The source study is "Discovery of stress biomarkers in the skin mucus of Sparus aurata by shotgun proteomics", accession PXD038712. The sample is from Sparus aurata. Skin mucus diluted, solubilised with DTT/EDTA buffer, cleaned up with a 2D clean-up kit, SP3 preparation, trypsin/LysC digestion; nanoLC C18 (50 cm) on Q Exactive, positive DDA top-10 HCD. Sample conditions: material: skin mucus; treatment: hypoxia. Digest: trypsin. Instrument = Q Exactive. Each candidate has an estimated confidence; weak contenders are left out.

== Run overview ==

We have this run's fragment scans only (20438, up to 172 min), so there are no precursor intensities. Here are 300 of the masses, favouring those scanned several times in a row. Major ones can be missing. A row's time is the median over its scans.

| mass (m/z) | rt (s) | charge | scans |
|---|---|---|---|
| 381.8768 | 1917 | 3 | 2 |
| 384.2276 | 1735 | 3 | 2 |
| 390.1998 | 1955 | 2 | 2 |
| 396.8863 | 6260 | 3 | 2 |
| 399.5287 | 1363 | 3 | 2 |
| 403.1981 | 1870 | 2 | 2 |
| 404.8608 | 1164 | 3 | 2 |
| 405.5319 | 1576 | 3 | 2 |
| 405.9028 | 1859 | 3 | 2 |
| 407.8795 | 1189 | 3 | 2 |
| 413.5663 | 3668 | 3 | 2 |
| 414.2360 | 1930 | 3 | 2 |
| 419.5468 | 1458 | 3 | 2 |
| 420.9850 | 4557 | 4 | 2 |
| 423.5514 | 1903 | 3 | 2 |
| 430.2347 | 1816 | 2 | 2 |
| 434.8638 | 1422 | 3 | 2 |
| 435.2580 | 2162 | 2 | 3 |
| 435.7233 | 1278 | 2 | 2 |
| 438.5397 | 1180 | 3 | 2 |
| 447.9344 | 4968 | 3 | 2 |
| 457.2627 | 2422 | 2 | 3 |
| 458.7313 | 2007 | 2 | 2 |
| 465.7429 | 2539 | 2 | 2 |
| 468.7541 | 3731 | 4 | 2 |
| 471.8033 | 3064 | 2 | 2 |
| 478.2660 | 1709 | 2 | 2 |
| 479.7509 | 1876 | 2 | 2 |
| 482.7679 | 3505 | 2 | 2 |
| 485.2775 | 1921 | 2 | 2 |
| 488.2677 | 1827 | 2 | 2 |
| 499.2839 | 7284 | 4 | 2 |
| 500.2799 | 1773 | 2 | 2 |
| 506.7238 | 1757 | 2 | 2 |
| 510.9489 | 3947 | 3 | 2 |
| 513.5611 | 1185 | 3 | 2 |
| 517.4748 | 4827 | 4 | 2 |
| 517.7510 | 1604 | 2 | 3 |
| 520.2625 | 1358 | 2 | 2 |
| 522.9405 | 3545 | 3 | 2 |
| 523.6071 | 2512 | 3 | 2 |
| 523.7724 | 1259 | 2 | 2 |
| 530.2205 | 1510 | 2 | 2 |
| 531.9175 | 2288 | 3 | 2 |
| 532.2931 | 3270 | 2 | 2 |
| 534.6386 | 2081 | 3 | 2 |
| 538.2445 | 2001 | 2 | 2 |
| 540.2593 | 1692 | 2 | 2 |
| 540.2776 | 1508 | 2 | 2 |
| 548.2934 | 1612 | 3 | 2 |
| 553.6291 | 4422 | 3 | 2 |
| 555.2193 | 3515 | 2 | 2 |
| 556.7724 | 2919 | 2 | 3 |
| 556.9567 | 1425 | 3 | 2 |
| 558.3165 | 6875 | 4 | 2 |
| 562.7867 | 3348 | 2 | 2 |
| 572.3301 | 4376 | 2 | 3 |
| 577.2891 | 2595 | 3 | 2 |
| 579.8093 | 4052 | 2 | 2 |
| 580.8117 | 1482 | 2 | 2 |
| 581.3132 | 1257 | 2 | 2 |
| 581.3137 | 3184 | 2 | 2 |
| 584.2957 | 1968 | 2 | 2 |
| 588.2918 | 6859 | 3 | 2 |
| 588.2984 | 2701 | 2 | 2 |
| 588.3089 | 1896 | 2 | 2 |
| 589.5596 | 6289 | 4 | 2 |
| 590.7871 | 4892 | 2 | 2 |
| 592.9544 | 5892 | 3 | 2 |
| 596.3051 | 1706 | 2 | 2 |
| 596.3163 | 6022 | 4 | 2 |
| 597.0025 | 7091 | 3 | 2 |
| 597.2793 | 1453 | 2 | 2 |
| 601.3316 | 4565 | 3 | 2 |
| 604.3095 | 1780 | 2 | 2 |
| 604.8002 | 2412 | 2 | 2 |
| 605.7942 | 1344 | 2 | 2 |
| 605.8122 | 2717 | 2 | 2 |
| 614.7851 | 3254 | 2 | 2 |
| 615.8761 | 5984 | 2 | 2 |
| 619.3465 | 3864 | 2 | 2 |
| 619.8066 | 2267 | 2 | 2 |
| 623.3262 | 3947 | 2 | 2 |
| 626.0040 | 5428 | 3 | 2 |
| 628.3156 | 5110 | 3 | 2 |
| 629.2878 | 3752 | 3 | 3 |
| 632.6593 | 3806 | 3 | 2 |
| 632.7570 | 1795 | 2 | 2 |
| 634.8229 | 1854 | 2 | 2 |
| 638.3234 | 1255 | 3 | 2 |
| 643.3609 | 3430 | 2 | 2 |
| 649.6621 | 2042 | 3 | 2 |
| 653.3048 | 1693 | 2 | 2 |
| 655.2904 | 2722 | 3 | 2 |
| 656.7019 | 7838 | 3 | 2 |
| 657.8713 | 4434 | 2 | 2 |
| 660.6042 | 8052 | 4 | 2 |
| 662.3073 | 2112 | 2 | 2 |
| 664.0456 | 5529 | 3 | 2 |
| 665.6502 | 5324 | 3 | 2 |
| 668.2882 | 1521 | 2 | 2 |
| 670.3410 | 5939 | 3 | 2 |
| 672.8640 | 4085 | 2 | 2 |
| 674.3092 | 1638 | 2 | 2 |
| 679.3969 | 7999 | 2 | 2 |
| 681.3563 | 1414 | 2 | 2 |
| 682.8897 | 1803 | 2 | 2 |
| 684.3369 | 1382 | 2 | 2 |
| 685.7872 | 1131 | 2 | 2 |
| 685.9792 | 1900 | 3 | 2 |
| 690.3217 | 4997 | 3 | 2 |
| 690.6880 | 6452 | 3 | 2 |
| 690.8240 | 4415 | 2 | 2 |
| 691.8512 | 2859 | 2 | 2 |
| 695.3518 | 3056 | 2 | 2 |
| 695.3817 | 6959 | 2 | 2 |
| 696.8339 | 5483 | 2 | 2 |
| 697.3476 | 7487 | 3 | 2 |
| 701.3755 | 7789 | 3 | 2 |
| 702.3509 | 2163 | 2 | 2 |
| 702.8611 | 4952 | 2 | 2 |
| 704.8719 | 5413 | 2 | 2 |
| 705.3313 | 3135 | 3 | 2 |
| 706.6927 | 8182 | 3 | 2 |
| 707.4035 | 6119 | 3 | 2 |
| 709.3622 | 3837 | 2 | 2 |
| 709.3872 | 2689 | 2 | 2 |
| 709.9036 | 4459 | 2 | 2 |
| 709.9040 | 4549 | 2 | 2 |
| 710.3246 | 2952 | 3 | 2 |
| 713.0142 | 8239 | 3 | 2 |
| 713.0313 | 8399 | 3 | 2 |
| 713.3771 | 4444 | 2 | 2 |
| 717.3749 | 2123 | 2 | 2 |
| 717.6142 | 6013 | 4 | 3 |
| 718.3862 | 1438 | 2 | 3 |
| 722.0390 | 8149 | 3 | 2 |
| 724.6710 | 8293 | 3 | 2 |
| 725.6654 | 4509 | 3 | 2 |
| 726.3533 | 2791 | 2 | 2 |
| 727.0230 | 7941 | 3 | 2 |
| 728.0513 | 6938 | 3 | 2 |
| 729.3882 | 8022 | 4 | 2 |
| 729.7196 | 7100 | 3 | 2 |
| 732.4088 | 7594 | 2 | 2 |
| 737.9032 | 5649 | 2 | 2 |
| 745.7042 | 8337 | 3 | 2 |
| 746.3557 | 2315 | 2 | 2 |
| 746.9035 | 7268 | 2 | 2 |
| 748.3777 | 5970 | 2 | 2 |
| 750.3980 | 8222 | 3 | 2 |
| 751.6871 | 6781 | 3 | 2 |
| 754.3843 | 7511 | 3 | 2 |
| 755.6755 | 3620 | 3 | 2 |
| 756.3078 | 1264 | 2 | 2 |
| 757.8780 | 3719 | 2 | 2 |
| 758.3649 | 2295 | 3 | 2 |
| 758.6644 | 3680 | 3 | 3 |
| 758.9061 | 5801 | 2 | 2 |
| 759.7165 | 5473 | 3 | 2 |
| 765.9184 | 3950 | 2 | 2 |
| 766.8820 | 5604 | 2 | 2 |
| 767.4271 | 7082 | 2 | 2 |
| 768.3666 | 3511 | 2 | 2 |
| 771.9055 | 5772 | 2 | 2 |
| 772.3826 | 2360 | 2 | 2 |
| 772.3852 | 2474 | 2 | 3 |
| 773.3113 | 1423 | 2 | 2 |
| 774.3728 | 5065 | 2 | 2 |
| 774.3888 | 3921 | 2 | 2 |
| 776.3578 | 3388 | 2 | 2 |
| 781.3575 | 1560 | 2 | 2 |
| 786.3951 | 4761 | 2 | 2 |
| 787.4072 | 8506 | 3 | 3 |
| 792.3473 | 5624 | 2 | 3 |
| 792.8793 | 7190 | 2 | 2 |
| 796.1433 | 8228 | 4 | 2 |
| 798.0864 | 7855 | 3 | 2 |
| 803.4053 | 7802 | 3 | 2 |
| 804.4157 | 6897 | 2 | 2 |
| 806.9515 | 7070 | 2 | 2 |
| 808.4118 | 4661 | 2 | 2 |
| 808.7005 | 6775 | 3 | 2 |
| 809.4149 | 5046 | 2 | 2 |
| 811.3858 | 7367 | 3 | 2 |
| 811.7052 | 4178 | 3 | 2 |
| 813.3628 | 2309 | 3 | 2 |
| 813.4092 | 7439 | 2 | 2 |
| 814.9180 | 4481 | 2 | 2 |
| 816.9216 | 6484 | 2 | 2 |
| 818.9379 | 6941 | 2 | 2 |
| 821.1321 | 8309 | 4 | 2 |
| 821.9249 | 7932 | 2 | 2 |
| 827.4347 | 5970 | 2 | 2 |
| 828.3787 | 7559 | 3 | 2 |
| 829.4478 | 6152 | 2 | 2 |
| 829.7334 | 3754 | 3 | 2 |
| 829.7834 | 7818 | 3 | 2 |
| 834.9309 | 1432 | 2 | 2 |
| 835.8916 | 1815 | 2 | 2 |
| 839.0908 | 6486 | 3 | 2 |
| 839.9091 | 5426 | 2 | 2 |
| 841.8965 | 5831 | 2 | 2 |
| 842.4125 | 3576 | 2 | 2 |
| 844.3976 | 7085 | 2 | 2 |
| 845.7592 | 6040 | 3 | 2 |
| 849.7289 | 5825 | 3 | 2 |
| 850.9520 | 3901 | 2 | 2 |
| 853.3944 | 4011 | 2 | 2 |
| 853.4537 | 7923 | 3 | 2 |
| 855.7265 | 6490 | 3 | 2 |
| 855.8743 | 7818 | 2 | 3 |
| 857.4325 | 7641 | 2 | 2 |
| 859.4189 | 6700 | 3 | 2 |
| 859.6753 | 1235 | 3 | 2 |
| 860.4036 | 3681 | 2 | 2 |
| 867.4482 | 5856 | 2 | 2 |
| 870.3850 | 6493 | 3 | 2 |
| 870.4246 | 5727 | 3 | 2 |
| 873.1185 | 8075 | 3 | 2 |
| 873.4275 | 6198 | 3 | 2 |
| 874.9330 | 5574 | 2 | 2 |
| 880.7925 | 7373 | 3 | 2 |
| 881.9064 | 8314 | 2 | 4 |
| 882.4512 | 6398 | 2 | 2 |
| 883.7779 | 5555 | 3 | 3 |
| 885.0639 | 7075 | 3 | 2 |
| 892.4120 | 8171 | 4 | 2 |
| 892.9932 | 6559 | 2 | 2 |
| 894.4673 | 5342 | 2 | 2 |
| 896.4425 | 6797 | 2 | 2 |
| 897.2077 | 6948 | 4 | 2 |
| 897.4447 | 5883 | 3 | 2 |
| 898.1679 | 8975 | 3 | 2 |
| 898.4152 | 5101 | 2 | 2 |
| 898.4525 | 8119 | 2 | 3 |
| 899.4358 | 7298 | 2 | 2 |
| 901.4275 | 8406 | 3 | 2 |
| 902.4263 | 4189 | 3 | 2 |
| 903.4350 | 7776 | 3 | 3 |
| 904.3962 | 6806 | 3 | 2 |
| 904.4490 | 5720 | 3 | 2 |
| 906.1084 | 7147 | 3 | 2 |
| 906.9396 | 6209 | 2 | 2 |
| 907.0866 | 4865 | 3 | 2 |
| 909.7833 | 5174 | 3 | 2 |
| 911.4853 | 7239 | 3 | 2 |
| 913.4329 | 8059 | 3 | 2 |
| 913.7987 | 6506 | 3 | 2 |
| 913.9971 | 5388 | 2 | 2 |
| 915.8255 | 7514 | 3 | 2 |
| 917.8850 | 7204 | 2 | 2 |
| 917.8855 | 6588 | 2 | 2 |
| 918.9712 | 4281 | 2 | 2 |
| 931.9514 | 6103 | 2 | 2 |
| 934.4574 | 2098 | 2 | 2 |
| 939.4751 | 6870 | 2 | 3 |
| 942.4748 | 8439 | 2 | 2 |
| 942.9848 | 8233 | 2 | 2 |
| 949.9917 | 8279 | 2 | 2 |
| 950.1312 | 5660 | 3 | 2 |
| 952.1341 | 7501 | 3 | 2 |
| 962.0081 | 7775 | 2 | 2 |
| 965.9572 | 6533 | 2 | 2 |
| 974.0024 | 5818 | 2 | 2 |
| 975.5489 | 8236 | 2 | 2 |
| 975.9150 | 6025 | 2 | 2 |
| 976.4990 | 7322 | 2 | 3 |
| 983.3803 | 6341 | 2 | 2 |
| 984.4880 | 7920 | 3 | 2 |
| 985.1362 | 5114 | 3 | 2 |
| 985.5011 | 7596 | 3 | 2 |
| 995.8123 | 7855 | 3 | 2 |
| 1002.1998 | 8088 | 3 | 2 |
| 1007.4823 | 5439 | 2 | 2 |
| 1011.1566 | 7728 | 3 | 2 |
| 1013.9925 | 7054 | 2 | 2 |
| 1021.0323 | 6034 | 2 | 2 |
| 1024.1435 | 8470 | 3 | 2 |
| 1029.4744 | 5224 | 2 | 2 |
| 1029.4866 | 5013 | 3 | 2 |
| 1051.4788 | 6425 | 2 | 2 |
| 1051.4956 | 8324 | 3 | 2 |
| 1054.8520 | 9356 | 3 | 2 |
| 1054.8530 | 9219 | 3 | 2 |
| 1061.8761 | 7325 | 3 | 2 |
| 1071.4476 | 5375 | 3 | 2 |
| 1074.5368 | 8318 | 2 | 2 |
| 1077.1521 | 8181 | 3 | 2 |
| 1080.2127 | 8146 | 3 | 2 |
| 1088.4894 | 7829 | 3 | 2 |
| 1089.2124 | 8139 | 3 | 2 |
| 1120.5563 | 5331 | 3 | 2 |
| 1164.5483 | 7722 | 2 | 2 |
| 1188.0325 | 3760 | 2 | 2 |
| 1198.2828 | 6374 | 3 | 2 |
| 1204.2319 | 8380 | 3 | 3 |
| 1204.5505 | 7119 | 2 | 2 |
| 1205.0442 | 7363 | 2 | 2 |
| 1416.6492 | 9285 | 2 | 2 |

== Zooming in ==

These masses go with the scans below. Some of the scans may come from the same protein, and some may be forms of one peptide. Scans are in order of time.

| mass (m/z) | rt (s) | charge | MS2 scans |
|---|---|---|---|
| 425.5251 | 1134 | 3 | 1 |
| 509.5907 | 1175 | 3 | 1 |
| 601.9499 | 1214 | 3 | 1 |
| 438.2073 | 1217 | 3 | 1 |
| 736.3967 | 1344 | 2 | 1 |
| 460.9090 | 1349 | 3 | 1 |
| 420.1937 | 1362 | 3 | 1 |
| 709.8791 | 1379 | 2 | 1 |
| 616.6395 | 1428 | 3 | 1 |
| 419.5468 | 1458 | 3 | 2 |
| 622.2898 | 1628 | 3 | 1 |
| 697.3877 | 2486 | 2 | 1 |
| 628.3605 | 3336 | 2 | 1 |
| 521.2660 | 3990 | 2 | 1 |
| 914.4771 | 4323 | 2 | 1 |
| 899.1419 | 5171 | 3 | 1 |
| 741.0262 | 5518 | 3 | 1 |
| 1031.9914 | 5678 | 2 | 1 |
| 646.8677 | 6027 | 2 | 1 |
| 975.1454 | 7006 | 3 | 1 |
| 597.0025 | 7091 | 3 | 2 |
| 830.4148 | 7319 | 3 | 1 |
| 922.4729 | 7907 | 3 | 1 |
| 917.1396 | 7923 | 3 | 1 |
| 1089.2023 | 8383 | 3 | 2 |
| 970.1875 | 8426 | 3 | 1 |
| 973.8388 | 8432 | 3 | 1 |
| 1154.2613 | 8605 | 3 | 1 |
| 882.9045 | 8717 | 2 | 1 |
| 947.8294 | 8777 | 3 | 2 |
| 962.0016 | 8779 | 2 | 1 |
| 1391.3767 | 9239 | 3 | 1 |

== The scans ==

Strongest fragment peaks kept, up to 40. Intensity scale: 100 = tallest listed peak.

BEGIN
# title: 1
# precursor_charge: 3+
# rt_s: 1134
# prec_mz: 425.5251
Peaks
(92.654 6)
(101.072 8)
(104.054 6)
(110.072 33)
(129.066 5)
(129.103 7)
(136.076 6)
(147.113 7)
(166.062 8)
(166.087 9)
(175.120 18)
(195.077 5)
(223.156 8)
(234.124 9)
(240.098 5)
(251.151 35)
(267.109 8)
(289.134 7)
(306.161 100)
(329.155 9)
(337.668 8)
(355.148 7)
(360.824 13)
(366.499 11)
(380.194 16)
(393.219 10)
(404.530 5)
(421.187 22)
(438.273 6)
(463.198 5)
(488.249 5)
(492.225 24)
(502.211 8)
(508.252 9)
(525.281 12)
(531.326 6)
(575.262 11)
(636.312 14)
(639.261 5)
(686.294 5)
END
Proposed sequence: LHEQQM[+15.9949]ADMR [0.99]
Peaks accounted for: 306.161 = y2, 251.151 = b2, 110.072 = imm(H), 492.225 = y4, 421.187 = y3, 175.120 = y1, 380.194 = b3, 636.312 = b5, 575.262 = y5-CH4SO, 508.252 = b4, 223.156 = a2, 267.109 = internal HE, 101.072 = imm(Q), 289.134 = y2-NH3, 104.054 = imm(M), 639.261 = y5

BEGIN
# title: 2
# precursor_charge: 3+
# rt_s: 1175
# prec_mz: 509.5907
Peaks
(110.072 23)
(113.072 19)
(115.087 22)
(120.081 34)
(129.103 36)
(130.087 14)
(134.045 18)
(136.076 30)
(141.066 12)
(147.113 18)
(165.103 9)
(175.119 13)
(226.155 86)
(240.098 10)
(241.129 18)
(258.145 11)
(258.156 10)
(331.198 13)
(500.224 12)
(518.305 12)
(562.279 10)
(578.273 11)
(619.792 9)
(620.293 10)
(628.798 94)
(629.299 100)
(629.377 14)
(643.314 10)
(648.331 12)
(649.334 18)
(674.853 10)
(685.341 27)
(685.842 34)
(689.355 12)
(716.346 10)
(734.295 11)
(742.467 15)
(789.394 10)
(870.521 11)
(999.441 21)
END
Proposed sequence: RITRPPAGREEED selected as M+1 [0.90]
Peaks accounted for: 629.299 = y11^2 isotope, 628.798 = y11^2, 685.842 = y12^2 isotope, 685.341 = y12^2, 999.441 = y9, 134.045 = y1, 500.224 = y9^2, 734.295 = y6, 578.273 = y10^2, 620.293 = y11-H2O^2 isotope, 619.792 = y11-H2O^2

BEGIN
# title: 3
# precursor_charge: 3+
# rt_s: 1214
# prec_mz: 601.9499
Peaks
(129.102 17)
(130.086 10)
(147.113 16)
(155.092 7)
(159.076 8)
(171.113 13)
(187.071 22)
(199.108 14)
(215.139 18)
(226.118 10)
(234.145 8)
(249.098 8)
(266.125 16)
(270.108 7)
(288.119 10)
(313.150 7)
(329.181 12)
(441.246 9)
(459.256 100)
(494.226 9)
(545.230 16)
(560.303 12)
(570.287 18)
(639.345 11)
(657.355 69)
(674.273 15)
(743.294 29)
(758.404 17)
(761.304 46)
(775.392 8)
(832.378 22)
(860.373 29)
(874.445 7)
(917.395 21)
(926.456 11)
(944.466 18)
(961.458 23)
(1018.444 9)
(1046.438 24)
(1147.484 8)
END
Proposed sequence: TDRGDESVGETPTPGASK [0.99]
Peaks accounted for: 459.256 = y5, 657.355 = y7, 761.304 = b7, 743.294 = b7-H2O, 860.373 = b8, 1046.438 = b10, 187.071 = internal GE, 832.378 = a8, 917.395 = b9, 944.466 = y10, 129.102 = y1-H2O, 758.404 = y8, 147.113 = y1, 545.230 = b5, 674.273 = b6, 199.108 = internal TP, 171.113 = internal TP-CO, 329.181 = y7^2, 560.303 = y6, 926.456 = y10-H2O, 639.345 = y7-H2O, 288.119 = internal GET, 226.118 = internal PGA, 130.086 = y1-NH3, 1018.444 = a10, 441.246 = y5-H2O, 234.145 = y2, 1147.484 = b11, 159.076 = internal AS, 270.108 = internal GET-H2O, 313.150 = internal PGAS

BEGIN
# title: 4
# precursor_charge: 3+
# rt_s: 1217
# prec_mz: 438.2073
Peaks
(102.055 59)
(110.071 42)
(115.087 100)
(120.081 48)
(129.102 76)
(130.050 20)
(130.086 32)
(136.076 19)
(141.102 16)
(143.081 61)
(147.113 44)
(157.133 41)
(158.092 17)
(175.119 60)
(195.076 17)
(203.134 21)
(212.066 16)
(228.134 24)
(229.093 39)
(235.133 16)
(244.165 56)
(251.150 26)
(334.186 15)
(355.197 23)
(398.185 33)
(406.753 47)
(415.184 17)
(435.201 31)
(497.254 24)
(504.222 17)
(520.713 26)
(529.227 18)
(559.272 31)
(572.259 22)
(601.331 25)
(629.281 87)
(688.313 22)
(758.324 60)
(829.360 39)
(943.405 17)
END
Proposed sequence: AALNNAEGHMER [0.99]
Peaks accounted for: 115.087 = a2, 629.281 = y5, 143.081 = b2, 175.119 = y1, 758.324 = y6, 102.055 = imm(E), 110.071 = imm(H), 829.360 = y7, 229.093 = internal NN, 435.201 = y3, 520.713 = y9-NH3^2, 228.134 = internal LN, 572.259 = y4, 529.227 = y9^2, 415.184 = y7^2, 158.092 = y1-NH3, 943.405 = y8
Further peaks fit a co-eluting peptide: LHM[+15.9949]VEEGEEPK, charge 3, m/z 438.54; its peaks: 147.113 = y1, 244.165 = y2, 251.150 = b2, 398.185 = b3, 497.254 = b4, 559.272 = y5, 688.313 = y6

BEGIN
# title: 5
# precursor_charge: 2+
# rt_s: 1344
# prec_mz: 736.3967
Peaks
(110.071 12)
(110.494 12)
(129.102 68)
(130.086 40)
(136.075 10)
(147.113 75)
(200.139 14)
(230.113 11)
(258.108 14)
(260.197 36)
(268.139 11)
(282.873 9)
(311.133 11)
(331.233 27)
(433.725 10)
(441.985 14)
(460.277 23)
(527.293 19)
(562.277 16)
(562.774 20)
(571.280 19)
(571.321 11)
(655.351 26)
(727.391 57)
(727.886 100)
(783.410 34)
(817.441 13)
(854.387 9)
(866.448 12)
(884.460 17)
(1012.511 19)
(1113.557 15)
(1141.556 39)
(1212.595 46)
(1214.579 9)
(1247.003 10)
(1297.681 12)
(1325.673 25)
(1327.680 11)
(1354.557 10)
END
Proposed sequence: QREIQQTQEALK [0.99]
Peaks accounted for: 727.886 = parent-NH3^2, 147.113 = y1, 129.102 = y1-H2O, 727.391 = parent-H2O^2, 1212.595 = b10, 130.086 = y1-NH3, 1141.556 = b9, 260.197 = y2, 783.410 = b6, 331.233 = y3, 655.351 = b5, 1325.673 = b11, 460.277 = y4, 562.774 = b9-NH3^2, 527.293 = b4, 1012.511 = b8, 571.280 = b9^2, 884.460 = b7, 562.277 = b9-H2O^2, 1113.557 = a9, 258.108 = internal QE, 817.441 = y7, 866.448 = b7-H2O, 1297.681 = a11, 268.139 = b2-NH3, 230.113 = internal QT, 433.725 = b7-H2O^2

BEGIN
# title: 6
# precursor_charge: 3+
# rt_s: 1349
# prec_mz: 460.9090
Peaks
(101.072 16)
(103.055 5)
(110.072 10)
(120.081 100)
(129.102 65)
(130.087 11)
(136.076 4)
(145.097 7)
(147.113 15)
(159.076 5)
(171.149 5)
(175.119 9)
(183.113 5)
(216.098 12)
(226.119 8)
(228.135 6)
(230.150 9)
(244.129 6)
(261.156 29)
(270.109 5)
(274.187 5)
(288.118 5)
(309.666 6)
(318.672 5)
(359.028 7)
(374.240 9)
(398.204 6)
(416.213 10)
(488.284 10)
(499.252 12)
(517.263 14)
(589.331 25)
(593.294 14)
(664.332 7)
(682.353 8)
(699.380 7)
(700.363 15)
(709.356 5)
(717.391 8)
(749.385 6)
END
Proposed sequence: TKADTFQTNINK [0.99]
Peaks accounted for: 120.081 = imm(F), 129.102 = y1-H2O, 261.156 = y2, 589.331 = y5, 101.072 = imm(Q), 147.113 = y1, 700.363 = y6-NH3, 517.263 = b5, 216.098 = internal TN, 499.252 = b5-H2O, 130.087 = y1-NH3, 416.213 = b4, 488.284 = y4, 230.150 = b2, 374.240 = y3, 717.391 = y6, 664.332 = b6, 699.380 = y6-H2O, 244.129 = y2-NH3, 228.135 = internal NI, 398.204 = b4-H2O, 288.118 = internal ADT, 270.109 = internal ADT-H2O

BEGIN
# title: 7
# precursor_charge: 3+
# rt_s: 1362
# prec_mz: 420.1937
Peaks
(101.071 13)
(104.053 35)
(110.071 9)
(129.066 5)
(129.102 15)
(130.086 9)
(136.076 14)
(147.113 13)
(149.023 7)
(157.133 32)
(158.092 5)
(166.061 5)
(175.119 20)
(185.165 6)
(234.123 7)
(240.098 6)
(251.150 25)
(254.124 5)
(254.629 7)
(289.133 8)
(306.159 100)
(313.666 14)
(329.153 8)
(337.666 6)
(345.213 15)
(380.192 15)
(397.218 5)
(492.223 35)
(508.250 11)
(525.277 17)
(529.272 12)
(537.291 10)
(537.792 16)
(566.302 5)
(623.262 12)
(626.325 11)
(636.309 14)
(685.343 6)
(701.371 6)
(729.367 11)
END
Relative to scan 1, this peptide measures about 15.99 Da lighter. Recurring here: scan 1's b2, b3, b4, b5, y1, y2 and y4. Shifted by that mass: scan 1's y5 to 623.262.
Proposed sequence: LHEQQMADMR [0.99]
Peaks accounted for: 306.159 = y2, 104.053 = imm(M), 492.223 = y4, 251.150 = b2, 175.119 = y1, 380.192 = b3, 636.309 = b5, 101.071 = imm(Q), 623.262 = y5, 508.250 = b4, 110.071 = imm(H), 289.133 = y2-NH3, 254.629 = b4^2, 158.092 = y1-NH3

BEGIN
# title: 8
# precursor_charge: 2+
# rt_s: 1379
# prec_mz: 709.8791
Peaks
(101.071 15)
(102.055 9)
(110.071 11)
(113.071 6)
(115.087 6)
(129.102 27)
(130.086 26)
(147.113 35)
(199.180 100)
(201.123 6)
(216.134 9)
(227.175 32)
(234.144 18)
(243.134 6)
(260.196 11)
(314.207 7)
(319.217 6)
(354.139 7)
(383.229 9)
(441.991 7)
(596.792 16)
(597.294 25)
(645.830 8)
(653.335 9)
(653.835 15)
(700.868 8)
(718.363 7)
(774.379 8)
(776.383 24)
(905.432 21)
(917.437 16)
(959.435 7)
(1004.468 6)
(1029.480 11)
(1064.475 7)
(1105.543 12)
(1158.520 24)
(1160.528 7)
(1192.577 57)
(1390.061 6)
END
Proposed sequence: IISSIEQREESK [0.99]
Peaks accounted for: 199.180 = a2, 1192.577 = y10, 147.113 = y1, 227.175 = b2, 129.102 = y1-H2O, 130.086 = y1-NH3, 776.383 = y6, 905.432 = y7, 234.144 = y2, 596.792 = y10^2, 101.071 = imm(Q), 1105.543 = y9, 102.055 = imm(E), 653.335 = y11^2, 383.229 = b4-H2O, 216.134 = y2-H2O, 700.868 = parent-H2O^2, 314.207 = b3, 201.123 = internal IS, 243.134 = internal IE

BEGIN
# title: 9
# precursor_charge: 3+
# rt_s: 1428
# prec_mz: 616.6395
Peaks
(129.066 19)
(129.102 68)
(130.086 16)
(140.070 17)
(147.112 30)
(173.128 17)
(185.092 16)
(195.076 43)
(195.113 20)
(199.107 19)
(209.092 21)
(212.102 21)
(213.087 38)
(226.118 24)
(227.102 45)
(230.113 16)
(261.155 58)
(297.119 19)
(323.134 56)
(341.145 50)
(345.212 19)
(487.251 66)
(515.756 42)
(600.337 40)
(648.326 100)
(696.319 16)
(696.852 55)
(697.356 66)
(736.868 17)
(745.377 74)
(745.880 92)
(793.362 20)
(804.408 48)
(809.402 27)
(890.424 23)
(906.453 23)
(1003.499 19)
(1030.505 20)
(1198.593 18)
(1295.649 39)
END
Proposed sequence: ETQPPPPKEEDLPENK [0.99]
Peaks accounted for: 648.326 = y11^2, 745.880 = y13^2 isotope, 745.377 = y13^2, 129.102 = y1-H2O, 487.251 = y4, 697.356 = y6-H2O, 261.155 = y2, 696.852 = y12^2, 341.145 = b3-H2O, 227.102 = internal PE, 600.337 = y5, 1295.649 = y11, 213.087 = b2-H2O, 147.112 = y1, 809.402 = y14^2, 226.118 = internal QP, 212.102 = internal TQ-H2O, 209.092 = internal PE-H2O, 195.113 = internal PP, 199.107 = internal PE-CO, 1198.593 = y10, 736.868 = y13-NH3^2, 696.319 = internal PPKEED, 230.113 = internal TQ, 130.086 = y1-NH3

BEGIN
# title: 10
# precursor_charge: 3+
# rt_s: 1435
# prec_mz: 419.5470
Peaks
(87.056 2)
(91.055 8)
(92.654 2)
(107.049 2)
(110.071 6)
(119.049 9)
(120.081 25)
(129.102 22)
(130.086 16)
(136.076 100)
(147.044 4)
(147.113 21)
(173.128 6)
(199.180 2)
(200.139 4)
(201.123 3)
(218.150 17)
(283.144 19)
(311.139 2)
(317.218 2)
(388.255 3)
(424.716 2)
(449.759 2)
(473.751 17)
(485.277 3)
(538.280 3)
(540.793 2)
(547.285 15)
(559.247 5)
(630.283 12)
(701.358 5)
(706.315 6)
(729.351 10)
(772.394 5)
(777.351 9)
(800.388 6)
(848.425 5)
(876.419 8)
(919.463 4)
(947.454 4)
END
Proposed sequence: YFTERGDAVAK [0.99]
Peaks accounted for: 136.076 = imm(Y), 120.081 = imm(F), 129.102 = y1-H2O, 147.113 = y1, 283.144 = a2, 218.150 = y2, 473.751 = y9^2, 130.086 = y1-NH3, 547.285 = y10^2, 200.139 = y2-H2O, 388.255 = y4, 201.123 = y2-NH3, 485.277 = y5-H2O, 538.280 = y10-H2O^2, 311.139 = b2, 317.218 = y3

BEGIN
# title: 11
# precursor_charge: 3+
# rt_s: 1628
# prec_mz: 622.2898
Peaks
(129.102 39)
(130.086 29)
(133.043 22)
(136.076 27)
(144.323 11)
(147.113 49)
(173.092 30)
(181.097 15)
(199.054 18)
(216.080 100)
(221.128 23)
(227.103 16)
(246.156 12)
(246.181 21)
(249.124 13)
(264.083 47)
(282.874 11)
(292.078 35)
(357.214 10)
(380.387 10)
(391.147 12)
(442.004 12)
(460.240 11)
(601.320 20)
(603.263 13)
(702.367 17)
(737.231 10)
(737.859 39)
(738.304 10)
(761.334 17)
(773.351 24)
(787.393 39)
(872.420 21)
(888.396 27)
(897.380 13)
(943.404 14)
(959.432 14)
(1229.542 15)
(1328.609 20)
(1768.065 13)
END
Proposed sequence: C[+57.0215]MVSQATRNDTPEEVK [0.90]
Peaks accounted for: 147.113 = y1, 264.083 = a2, 787.393 = y14^2, 129.102 = y1-H2O, 737.859 = y13^2, 292.078 = b2, 130.086 = y1-NH3, 133.043 = a1, 246.181 = y2, 601.320 = y5, 702.367 = y6, 391.147 = b3, 357.214 = y3-H2O

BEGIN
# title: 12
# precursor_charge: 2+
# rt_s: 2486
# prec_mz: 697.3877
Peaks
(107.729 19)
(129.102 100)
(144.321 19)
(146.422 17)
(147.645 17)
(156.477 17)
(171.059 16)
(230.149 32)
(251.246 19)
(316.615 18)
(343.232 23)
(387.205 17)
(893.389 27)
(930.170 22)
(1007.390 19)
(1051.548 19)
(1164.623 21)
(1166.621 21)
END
Proposed sequence: KTIQSAPSSYIAK [0.60] / TKIEAFQTQISK [0.15]
The fragments do not clearly separate these candidates.
Peaks accounted for, taking the likeliest candidate: 129.102 = y1-H2O, 230.149 = b2, 343.232 = b3, 1164.623 = y11, 1051.548 = y10

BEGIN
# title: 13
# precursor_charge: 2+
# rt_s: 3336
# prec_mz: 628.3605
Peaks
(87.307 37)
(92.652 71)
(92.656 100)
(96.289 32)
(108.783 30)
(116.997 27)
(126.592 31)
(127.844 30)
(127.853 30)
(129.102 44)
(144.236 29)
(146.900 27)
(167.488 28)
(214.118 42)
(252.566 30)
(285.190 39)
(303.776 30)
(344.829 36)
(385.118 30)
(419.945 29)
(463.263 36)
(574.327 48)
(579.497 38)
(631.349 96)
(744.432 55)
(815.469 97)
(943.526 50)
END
Proposed sequence: VGGVQALGGTGALR [0.90]
Peaks accounted for: 815.469 = y9, 631.349 = y7, 744.432 = y8, 943.526 = y10, 574.327 = y6, 129.102 = a2, 214.118 = b3, 463.263 = y10-H2O^2

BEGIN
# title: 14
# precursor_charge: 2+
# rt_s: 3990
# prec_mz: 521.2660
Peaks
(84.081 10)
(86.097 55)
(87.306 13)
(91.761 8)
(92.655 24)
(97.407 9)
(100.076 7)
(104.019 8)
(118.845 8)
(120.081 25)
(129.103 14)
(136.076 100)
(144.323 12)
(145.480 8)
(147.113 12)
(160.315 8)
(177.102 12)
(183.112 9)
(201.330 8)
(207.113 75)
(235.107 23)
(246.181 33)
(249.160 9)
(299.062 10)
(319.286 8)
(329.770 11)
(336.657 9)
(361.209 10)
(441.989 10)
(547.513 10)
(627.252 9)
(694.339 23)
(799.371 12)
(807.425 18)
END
Proposed sequence: AYIGFEDVK [0.99]
Peaks accounted for: 136.076 = imm(Y), 207.113 = a2, 86.097 = imm(L/I), 246.181 = y2, 120.081 = imm(F), 694.339 = y6, 235.107 = b2, 807.425 = y7, 129.103 = y1-H2O, 147.113 = y1, 361.209 = y3, 84.081 = imm(K-NH3)

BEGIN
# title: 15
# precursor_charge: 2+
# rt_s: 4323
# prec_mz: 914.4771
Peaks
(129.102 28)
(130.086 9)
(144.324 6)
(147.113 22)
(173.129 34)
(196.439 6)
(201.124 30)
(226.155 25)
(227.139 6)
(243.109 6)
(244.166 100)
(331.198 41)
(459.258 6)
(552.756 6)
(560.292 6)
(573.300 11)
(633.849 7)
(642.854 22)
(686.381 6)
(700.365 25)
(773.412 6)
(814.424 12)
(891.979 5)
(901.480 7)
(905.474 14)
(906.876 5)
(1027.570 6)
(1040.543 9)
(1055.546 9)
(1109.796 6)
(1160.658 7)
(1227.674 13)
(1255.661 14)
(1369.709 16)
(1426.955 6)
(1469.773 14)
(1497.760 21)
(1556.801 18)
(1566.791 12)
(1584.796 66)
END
Proposed sequence: SLLDDNLRQSLNQSPK [0.99]
Peaks accounted for: 244.166 = y2, 1584.796 = b14, 331.198 = y3, 173.129 = a2, 201.124 = b2, 129.102 = y1-H2O, 226.155 = y2-H2O, 700.365 = y12^2, 147.113 = y1, 642.854 = y11^2, 1497.760 = b13, 1556.801 = a14, 1369.709 = b12, 905.474 = parent-H2O^2, 1255.661 = b11, 1469.773 = a13, 1227.674 = a11, 814.424 = y14^2, 1566.791 = b14-H2O, 573.300 = y5, 130.086 = y1-NH3, 1055.546 = b9, 1040.543 = y9-NH3, 901.480 = y8, 633.849 = y11-H2O^2, 243.109 = internal NQ, 227.139 = y2-NH3, 773.412 = y7, 459.258 = y4, 686.381 = y6

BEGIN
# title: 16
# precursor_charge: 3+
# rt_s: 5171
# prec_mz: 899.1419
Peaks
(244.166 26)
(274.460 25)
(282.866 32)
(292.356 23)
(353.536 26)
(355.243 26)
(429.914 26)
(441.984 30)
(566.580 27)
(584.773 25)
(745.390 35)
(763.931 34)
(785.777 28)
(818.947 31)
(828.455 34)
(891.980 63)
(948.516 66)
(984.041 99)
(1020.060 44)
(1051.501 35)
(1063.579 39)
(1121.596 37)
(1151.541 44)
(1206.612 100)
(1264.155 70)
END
Proposed sequence: VALGDDSAAIQENRVGGVQALGGTGALR [0.60]
Peaks accounted for: 1206.612 = y25^2, 984.041 = y20^2, 948.516 = y19^2, 891.980 = y18^2, 818.947 = y17-H2O^2

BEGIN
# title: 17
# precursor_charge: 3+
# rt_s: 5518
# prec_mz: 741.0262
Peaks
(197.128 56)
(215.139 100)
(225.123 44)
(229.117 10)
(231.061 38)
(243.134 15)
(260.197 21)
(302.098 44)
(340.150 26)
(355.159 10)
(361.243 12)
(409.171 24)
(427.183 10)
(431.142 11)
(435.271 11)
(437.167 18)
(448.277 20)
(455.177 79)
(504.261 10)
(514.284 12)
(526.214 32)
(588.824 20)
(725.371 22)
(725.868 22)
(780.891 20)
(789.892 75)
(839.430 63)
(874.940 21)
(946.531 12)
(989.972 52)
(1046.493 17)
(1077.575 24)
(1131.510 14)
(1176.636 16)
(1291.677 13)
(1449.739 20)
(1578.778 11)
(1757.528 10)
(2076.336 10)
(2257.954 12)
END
Proposed sequence: ELDDAVESADVMNREVSTLK [0.99]
Peaks accounted for: 215.139 = a2, 455.177 = b4-H2O, 789.892 = y14^2, 839.430 = y15^2, 989.972 = y18^2, 225.123 = b2-H2O, 302.098 = internal DDA, 231.061 = internal DD, 526.214 = b5-H2O, 340.150 = b3-H2O, 1077.575 = y9, 725.868 = y13^2 isotope, 725.371 = y13^2, 874.940 = y16^2, 260.197 = y2, 1449.739 = y13, 448.277 = y4, 588.824 = y10^2, 780.891 = y14-H2O^2, 1176.636 = y10, 243.134 = b2, 1291.677 = y11, 361.243 = y3, 946.531 = y8, 1578.778 = y14, 229.117 = internal LD

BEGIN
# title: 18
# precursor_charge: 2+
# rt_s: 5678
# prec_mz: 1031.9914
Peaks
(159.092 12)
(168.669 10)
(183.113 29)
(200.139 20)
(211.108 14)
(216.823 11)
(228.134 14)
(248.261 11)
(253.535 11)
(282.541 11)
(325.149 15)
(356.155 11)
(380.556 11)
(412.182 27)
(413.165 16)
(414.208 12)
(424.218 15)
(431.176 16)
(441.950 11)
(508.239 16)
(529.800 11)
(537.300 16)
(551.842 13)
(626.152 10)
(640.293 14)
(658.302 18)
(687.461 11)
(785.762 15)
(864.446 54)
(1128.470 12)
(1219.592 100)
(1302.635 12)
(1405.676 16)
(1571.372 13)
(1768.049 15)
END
Proposed sequence: QVDSIDWPSGNPETINYK [0.90]
Peaks accounted for: 1219.592 = y11, 864.446 = y7, 412.182 = b4-H2O, 200.139 = a2, 658.302 = b6, 413.165 = b4-NH3, 431.176 = internal DSID, 537.300 = y4, 1405.676 = y12, 325.149 = b3-H2O, 424.218 = y3, 640.293 = b6-H2O, 211.108 = b2-NH3, 228.134 = b2, 159.092 = imm(W), 356.155 = internal PSGN

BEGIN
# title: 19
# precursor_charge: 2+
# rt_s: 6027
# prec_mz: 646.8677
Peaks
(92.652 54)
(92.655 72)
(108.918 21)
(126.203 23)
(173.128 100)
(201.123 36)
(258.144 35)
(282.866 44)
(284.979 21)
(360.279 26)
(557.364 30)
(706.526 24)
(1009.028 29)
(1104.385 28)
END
Proposed sequence: TVGVMFTPLTVK [0.90]
Peaks accounted for: 173.128 = a2, 201.123 = b2, 258.144 = b3, 557.364 = y5

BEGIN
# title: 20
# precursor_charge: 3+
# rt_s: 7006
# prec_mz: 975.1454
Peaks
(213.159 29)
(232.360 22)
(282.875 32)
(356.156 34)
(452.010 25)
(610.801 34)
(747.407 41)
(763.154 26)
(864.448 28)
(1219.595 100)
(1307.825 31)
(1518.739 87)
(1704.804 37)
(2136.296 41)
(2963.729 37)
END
Against scan 18, the neutral mass is about 860.45 Da heavier. Shared peaks include that scan's y7 and y11. Moved by the same mass: that scan's b6 to 1518.739 (b13 here).
Proposed sequence: VLEEFSRQVDSIDWPSGNPETINYK [0.60]
Peaks accounted for: 1219.595 = y11, 1518.739 = b13, 1704.804 = b14, 356.156 = internal PSGN, 213.159 = b2, 864.448 = y7

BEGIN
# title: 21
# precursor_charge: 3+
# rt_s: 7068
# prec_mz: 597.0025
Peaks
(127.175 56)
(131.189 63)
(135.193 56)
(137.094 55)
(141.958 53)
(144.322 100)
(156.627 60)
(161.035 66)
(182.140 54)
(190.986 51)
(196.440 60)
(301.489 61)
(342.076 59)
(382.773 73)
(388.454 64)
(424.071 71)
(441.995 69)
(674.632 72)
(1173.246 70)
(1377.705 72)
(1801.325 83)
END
Proposed sequence: no peptide assigned

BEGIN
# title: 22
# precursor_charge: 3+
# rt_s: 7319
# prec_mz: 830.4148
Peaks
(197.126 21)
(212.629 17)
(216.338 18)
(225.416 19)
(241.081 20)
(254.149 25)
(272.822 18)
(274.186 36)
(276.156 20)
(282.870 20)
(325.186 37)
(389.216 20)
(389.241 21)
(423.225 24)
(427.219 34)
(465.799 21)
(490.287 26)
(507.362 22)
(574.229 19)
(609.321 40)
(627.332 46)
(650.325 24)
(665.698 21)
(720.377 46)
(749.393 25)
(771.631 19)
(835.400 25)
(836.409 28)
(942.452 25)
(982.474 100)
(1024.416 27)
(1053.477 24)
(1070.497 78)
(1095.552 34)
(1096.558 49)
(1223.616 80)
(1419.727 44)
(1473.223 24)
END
Proposed sequence: SPIETVGEQEPVGAIFDTETLEK [0.99]
Peaks accounted for: 982.474 = y8, 1223.616 = y11, 1070.497 = b10, 627.332 = b6, 720.377 = y6, 1419.727 = y13, 609.321 = b6-H2O, 325.186 = internal PVGA, 427.219 = b4, 1095.552 = y9, 490.287 = y4, 835.400 = y7, 254.149 = internal PVG, 1053.477 = b10-NH3, 389.241 = y3, 197.126 = internal PV, 389.216 = internal GAIF, 276.156 = y2

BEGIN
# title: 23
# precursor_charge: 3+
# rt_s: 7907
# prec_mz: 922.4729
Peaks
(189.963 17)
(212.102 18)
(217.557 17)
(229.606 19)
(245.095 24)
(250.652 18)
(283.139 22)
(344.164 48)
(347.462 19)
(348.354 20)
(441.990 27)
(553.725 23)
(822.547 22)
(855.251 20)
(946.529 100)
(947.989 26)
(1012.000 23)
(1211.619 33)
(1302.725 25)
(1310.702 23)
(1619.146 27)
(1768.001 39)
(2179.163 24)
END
Proposed sequence: M[+15.9949]PVSAQQLFEC[+57.0215]GVLDKPTFNQLVK [0.60]
Peaks accounted for: 946.529 = y8, 344.164 = b3, 1211.619 = y21^2, 947.989 = y16^2, 1302.725 = y11, 245.095 = b2

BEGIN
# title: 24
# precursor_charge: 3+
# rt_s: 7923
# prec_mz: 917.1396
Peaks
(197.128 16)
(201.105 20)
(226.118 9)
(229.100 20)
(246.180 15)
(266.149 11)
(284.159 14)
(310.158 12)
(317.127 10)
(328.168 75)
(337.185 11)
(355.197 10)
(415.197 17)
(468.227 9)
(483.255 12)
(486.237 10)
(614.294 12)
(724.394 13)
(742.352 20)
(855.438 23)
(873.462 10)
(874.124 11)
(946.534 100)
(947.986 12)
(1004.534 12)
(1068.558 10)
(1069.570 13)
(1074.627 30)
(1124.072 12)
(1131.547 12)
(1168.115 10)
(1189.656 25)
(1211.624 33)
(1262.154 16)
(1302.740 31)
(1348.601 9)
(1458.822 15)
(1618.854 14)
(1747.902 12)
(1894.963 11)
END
Proposed sequence: MPVSAQQLFEC[+57.0215]GVLDKPTFNQLVK [0.98]
Peaks accounted for: 946.534 = y8, 328.168 = b3, 1211.624 = y21^2, 1302.740 = y11, 1074.627 = y9, 1189.656 = y10, 855.438 = b8, 742.352 = b7, 201.105 = a2, 229.100 = b2, 415.197 = b4, 197.128 = internal PV, 246.180 = y2, 1458.822 = y13, 1618.854 = y14, 284.159 = internal PVS, 1747.902 = y15, 483.255 = internal PVSAQ, 947.986 = y16^2, 1004.534 = y17^2, 1124.072 = y19-NH3^2, 1131.547 = b10, 614.294 = b6, 310.158 = b3-H2O, 266.149 = internal PVS-H2O, 1894.963 = y16, 1168.115 = y20^2, 873.462 = y23^3, 486.237 = b5, 355.197 = internal PVSA, 317.127 = internal C[+57.0215]GV, 1068.558 = y18^2, 468.227 = b5-H2O, 1348.601 = b12

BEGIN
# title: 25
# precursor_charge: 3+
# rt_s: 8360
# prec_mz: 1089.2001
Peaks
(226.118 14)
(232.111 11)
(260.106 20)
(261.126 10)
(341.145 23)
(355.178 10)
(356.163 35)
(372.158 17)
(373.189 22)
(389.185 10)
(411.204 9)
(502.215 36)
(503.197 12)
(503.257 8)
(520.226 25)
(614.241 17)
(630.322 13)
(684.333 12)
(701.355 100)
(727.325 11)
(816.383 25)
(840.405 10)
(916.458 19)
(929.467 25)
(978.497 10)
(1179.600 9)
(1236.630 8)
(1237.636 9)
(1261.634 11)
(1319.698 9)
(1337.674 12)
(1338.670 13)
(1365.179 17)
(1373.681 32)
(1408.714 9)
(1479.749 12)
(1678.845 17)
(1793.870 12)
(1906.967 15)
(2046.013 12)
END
Proposed sequence: QMLM[+15.9949]PQDSADLLLDAQAATGHIIDPTNNQK [0.98]
Peaks accounted for: 701.355 = y6, 502.215 = b4-H2O, 356.163 = b3-NH3, 1373.681 = y26^2, 520.226 = b4, 816.383 = y7, 929.467 = y8, 341.145 = internal PQD, 373.189 = b3, 260.106 = b2, 1365.179 = y26-NH3^2, 1678.845 = y16, 614.241 = internal PQDSAD, 1906.967 = y18, 226.118 = internal PQ, 1338.670 = y12 isotope, 684.333 = y6-NH3, 1479.749 = y14, 1793.870 = y17, 1337.674 = y12, 503.197 = b4-NH3, 232.111 = a2, 727.325 = b6-H2O, 261.126 = internal LM[+15.9949], 355.178 = b3-H2O, 1237.636 = y11 isotope, 1179.600 = y10, 1408.714 = y13, 1236.630 = y11, 503.257 = y4

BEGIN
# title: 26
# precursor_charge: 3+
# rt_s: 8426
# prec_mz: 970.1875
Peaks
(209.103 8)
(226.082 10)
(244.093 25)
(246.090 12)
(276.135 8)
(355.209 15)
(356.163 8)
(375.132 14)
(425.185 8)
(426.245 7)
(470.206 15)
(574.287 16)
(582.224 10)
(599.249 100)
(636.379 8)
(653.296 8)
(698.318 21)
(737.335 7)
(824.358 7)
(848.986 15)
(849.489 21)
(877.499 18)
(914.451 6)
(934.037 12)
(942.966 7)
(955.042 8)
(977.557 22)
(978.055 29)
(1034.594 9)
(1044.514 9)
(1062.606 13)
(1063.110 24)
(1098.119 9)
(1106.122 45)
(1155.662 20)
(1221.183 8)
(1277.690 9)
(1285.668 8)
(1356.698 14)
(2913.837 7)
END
Proposed sequence: [-17.0265]-QLMNEVSGLSLGPPRLPVIQC[+57.0215]PLAHAK [0.90]
Peaks accounted for: 599.249 = b5, 1106.122 = y21^2, 978.055 = y18^2 isotope, 244.093 = internal NE, 1063.110 = y20^2 isotope, 977.557 = y18^2, 849.489 = y15^2 isotope, 698.318 = b6, 1155.662 = y22^2, 877.499 = y16^2, 470.206 = b4, 355.209 = y3, 848.986 = y15^2, 375.132 = internal MNE, 1062.606 = y20^2, 246.090 = internal MN, 934.037 = y17^2, 582.224 = b5-NH3, 226.082 = internal NE-H2O, 1277.690 = b24^2, 636.379 = y6, 356.163 = b3, 209.103 = internal AH, 824.358 = b8-H2O, 426.245 = y4

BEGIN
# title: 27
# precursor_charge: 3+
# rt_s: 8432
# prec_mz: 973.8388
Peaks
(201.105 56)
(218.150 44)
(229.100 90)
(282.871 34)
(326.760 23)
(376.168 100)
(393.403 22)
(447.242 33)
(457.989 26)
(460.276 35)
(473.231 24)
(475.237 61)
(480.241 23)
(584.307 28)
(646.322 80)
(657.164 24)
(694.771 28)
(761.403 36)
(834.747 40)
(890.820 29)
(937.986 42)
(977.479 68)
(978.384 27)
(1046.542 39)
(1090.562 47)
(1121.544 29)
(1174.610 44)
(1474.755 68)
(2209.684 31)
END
Proposed sequence: PMFVVSTNVAKGDVPSSLLSEATEELAK [0.90]
Peaks accounted for: 376.168 = b3, 229.100 = b2, 1474.755 = y14, 977.479 = y9, 475.237 = b4, 201.105 = a2, 1090.562 = y10, 218.150 = y2, 1046.542 = b10, 761.403 = y7, 460.276 = y4, 447.242 = a4, 480.241 = y9-H2O^2

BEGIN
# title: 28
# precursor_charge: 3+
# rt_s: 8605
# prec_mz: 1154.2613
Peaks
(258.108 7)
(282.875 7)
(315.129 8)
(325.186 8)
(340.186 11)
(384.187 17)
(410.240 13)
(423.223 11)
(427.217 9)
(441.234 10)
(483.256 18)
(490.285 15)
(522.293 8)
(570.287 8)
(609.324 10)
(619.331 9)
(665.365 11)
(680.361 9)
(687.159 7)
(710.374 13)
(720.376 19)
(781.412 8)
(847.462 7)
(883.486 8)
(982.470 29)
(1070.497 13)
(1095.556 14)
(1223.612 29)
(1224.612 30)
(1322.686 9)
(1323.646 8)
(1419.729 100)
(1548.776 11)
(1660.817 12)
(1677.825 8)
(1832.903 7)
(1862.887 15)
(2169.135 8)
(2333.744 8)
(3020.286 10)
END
Against scan 22, this peptide measures about 971.54 Da heavier. The peaks in common include that scan's y4, y6, y8, y9, y11 and y13.
Proposed sequence: NISSVSISLASPIETVGEQEPVGAIFDTETLEK [0.90]
Peaks accounted for: 1419.729 = y13, 1224.612 = y11 isotope, 1223.612 = y11, 982.470 = y8, 720.376 = y6, 483.256 = b5-H2O, 384.187 = b4-H2O, 490.285 = y4, 1862.887 = y17, 1095.556 = y9, 710.374 = y13^2, 1548.776 = y14, 340.186 = internal PIE, 441.234 = internal PIET, 619.331 = y5, 427.217 = internal SPIE, 1322.686 = y12, 325.186 = internal PVGA, 570.287 = b6-H2O, 315.129 = internal GEQ, 883.486 = b9-H2O, 258.108 = internal EQ

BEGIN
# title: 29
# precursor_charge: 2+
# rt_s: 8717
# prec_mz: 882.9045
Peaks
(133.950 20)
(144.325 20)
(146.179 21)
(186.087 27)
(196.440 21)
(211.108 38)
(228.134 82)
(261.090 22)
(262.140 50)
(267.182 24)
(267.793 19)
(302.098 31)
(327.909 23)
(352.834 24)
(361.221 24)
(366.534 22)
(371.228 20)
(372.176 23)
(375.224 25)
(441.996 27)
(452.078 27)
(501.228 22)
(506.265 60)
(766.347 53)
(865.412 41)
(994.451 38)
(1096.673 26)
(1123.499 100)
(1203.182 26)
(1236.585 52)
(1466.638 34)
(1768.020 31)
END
Proposed sequence: INADDIEEVMEMLDK [0.99]
Peaks accounted for: 1123.499 = y9, 228.134 = b2, 506.265 = y4, 766.347 = y6, 1236.585 = y10, 262.140 = y2, 865.412 = y7, 211.108 = b2-NH3, 994.451 = y8, 1466.638 = y12, 302.098 = internal ADD, 186.087 = internal NA, 375.224 = y3, 372.176 = internal IEE, 261.090 = internal ME

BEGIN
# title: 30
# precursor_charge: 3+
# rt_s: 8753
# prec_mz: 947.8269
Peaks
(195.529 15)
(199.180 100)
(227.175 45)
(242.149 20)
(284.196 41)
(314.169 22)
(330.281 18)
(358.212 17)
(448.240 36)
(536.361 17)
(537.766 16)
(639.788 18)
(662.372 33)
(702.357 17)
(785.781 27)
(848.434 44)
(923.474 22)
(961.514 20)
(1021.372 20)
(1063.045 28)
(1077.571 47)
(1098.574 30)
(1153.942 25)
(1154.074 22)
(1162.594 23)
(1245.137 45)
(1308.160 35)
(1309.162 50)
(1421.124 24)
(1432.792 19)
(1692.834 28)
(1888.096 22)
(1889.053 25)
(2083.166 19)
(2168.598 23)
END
Proposed sequence: LLGAYQAYLRPYVGEWLADTITEAK [0.90]
Peaks accounted for: 199.180 = a2, 227.175 = b2, 848.434 = y8, 284.196 = b3, 448.240 = y4, 1308.160 = y23^2, 662.372 = y6, 1098.574 = y19^2, 1692.834 = y15, 1063.045 = y18^2, 1162.594 = y20^2, 1154.074 = y20-NH3^2, 242.149 = internal LGA, 961.514 = y9

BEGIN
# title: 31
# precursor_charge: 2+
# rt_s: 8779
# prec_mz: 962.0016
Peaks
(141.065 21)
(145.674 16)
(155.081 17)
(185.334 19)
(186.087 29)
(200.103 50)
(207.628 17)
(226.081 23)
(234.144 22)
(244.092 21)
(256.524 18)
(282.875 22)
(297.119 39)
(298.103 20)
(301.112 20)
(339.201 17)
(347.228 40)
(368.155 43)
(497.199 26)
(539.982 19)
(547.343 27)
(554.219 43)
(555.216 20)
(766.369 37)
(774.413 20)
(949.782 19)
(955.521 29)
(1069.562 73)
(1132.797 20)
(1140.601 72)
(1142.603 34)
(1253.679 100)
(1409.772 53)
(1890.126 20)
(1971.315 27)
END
Proposed sequence: AGAANEGVLANFFNSLLSK [0.99]
Peaks accounted for: 1253.679 = y11, 1069.562 = y9, 1140.601 = y10, 1409.772 = y13, 200.103 = b3, 554.219 = b7-NH3, 368.155 = b5-NH3, 347.228 = y3, 766.369 = b9-NH3, 955.521 = y8, 186.087 = internal AN, 547.343 = y5, 497.199 = b6-NH3, 226.081 = internal NE-H2O, 234.144 = y2, 244.092 = internal NE, 301.112 = internal NEG

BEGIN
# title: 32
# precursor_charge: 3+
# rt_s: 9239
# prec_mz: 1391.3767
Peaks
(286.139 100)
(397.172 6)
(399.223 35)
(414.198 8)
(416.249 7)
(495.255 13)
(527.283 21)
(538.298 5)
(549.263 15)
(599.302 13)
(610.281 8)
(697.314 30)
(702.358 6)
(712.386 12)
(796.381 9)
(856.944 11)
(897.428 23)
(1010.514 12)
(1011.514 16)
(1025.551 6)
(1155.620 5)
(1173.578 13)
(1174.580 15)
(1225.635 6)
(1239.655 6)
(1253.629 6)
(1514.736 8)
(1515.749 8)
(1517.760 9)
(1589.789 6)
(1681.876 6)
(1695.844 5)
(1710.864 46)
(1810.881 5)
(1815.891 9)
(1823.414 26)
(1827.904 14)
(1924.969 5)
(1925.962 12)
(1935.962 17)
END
Proposed sequence: DGLLQPGTTLELLEAQAASGFIVDPVNNLYLTVSDAYNK + a sodium ion in place of a proton (+21.982 Da) (site open) [0.40]
Peaks accounted for: 286.139 = b3, 1710.864 = y15, 399.223 = b4, 697.314 = y6, 1823.414 = y34^2, 897.428 = y8, 527.283 = b5, 1174.580 = y10 isotope, 495.255 = y4, 1173.578 = y10, 1010.514 = y9, 796.381 = y7, 1515.749 = y13 isotope, 610.281 = y5, 1514.736 = y13, 1924.969 = y17, 538.298 = internal PVNNL, 1695.844 = y31^2

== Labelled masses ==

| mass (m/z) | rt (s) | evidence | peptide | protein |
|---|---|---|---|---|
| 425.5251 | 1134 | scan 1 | LHEQQM[+15.9949]ADMR | MYH9 |
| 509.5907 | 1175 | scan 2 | RITRPPAGREEED selected as M+1 | TWF1 |
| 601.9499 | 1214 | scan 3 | TDRGDESVGETPTPGASK | SF3B1 |
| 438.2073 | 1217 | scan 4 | AALNNAEGHMER | ftr83 |
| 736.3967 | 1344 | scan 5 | QREIQQTQEALK | Septin-type G domain-containing protein (A0A671VMV8) |
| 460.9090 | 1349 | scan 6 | TKADTFQTNINK | PSME2 |
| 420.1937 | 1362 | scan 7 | LHEQQMADMR | MYH9 |
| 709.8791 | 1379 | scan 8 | IISSIEQREESK | YWHAE |
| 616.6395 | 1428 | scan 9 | ETQPPPPKEEDLPENK | STIP1 |
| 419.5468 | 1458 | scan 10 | YFTERGDAVAK | PSME2 |
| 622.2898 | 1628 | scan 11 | C[+57.0215]MVSQATRNDTPEEVK | STIP1 |
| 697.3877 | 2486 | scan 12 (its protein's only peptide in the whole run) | KTIQSAPSSYIAK (uncertain) | ENTPD5, if the peptide is right (rests on one peptide) |
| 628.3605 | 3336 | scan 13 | VGGVQALGGTGALR | GOT1 |
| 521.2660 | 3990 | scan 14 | AYIGFEDVK | Desmoplakin b (A0A671W225) |
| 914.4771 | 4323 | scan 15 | SLLDDNLRQSLNQSPK | Desmoplakin b (A0A671W225) |
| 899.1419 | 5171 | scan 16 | VALGDDSAAIQENRVGGVQALGGTGALR (uncertain) | GOT1, if the peptide is right |
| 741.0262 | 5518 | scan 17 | ELDDAVESADVMNREVSTLK | MYH9 |
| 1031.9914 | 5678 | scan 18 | QVDSIDWPSGNPETINYK | YKT6 |
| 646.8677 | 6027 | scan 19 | TVGVMFTPLTVK | EIF3F |
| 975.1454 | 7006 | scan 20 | VLEEFSRQVDSIDWPSGNPETINYK (uncertain) | YKT6, if the peptide is right |
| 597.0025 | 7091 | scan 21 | no label | - |
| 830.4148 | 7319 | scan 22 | SPIETVGEQEPVGAIFDTETLEK | Desmoplakin b (A0A671W225) |
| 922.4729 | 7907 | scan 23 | M[+15.9949]PVSAQQLFEC[+57.0215]GVLDKPTFNQLVK (uncertain) | Desmoplakin b (A0A671W225), if the peptide is right |
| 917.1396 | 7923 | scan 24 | MPVSAQQLFEC[+57.0215]GVLDKPTFNQLVK | Desmoplakin b (A0A671W225) |
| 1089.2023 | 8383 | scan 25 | QMLM[+15.9949]PQDSADLLLDAQAATGHIIDPTNNQK | Desmoplakin b (A0A671W225) |
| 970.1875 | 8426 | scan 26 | [-17.0265]-QLMNEVSGLSLGPPRLPVIQC[+57.0215]PLAHAK | npl |
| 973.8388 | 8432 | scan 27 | PMFVVSTNVAKGDVPSSLLSEATEELAK | MIF |
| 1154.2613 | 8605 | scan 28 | NISSVSISLASPIETVGEQEPVGAIFDTETLEK | Desmoplakin b (A0A671W225) |
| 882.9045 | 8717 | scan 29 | INADDIEEVMEMLDK | s100w |
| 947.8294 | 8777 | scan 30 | LLGAYQAYLRPYVGEWLADTITEAK | apoa2 |
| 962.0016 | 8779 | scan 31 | AGAANEGVLANFFNSLLSK | DYNC1LI2 |
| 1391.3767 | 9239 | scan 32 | DGLLQPGTTLELLEAQAASGFIVDPVNNLYLTVSDAYNK and a sodium ion in place of a proton (+21.982 Da), position not fixed by the fragments (only a guess) | Desmoplakin b (A0A671W225), if the peptide is right |

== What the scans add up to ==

- Scans 1, 7 and 17: 2 peptides of Myosin-9 (MYH9, A0A671YFK1). These scans cover residues 1186-1195 and 1903-1922 of its 1960 residues.
- Scans 6 and 10: 2 peptides of Proteasome activator subunit 2 (PSME2, A0A671YD76). These scans cover residues 116-138 of its 200 residues.
- Scans 9 and 11: 2 peptides of Stress-induced-phosphoprotein 1 (STIP1, A0A671U2K8). These scans cover residues 234-249 and 498-513 of its 570 residues.
- Scans 14, 15, 22, 24, 25 and 28: 6 peptides of Desmoplakin b (LOC115591463, A0A671W225). These scans cover residues 3228-3257, 3407-3430, 3586-3601, 4402-4434 and 4498-4506 of its 4676 residues. Scans 23 and 32 may belong here too.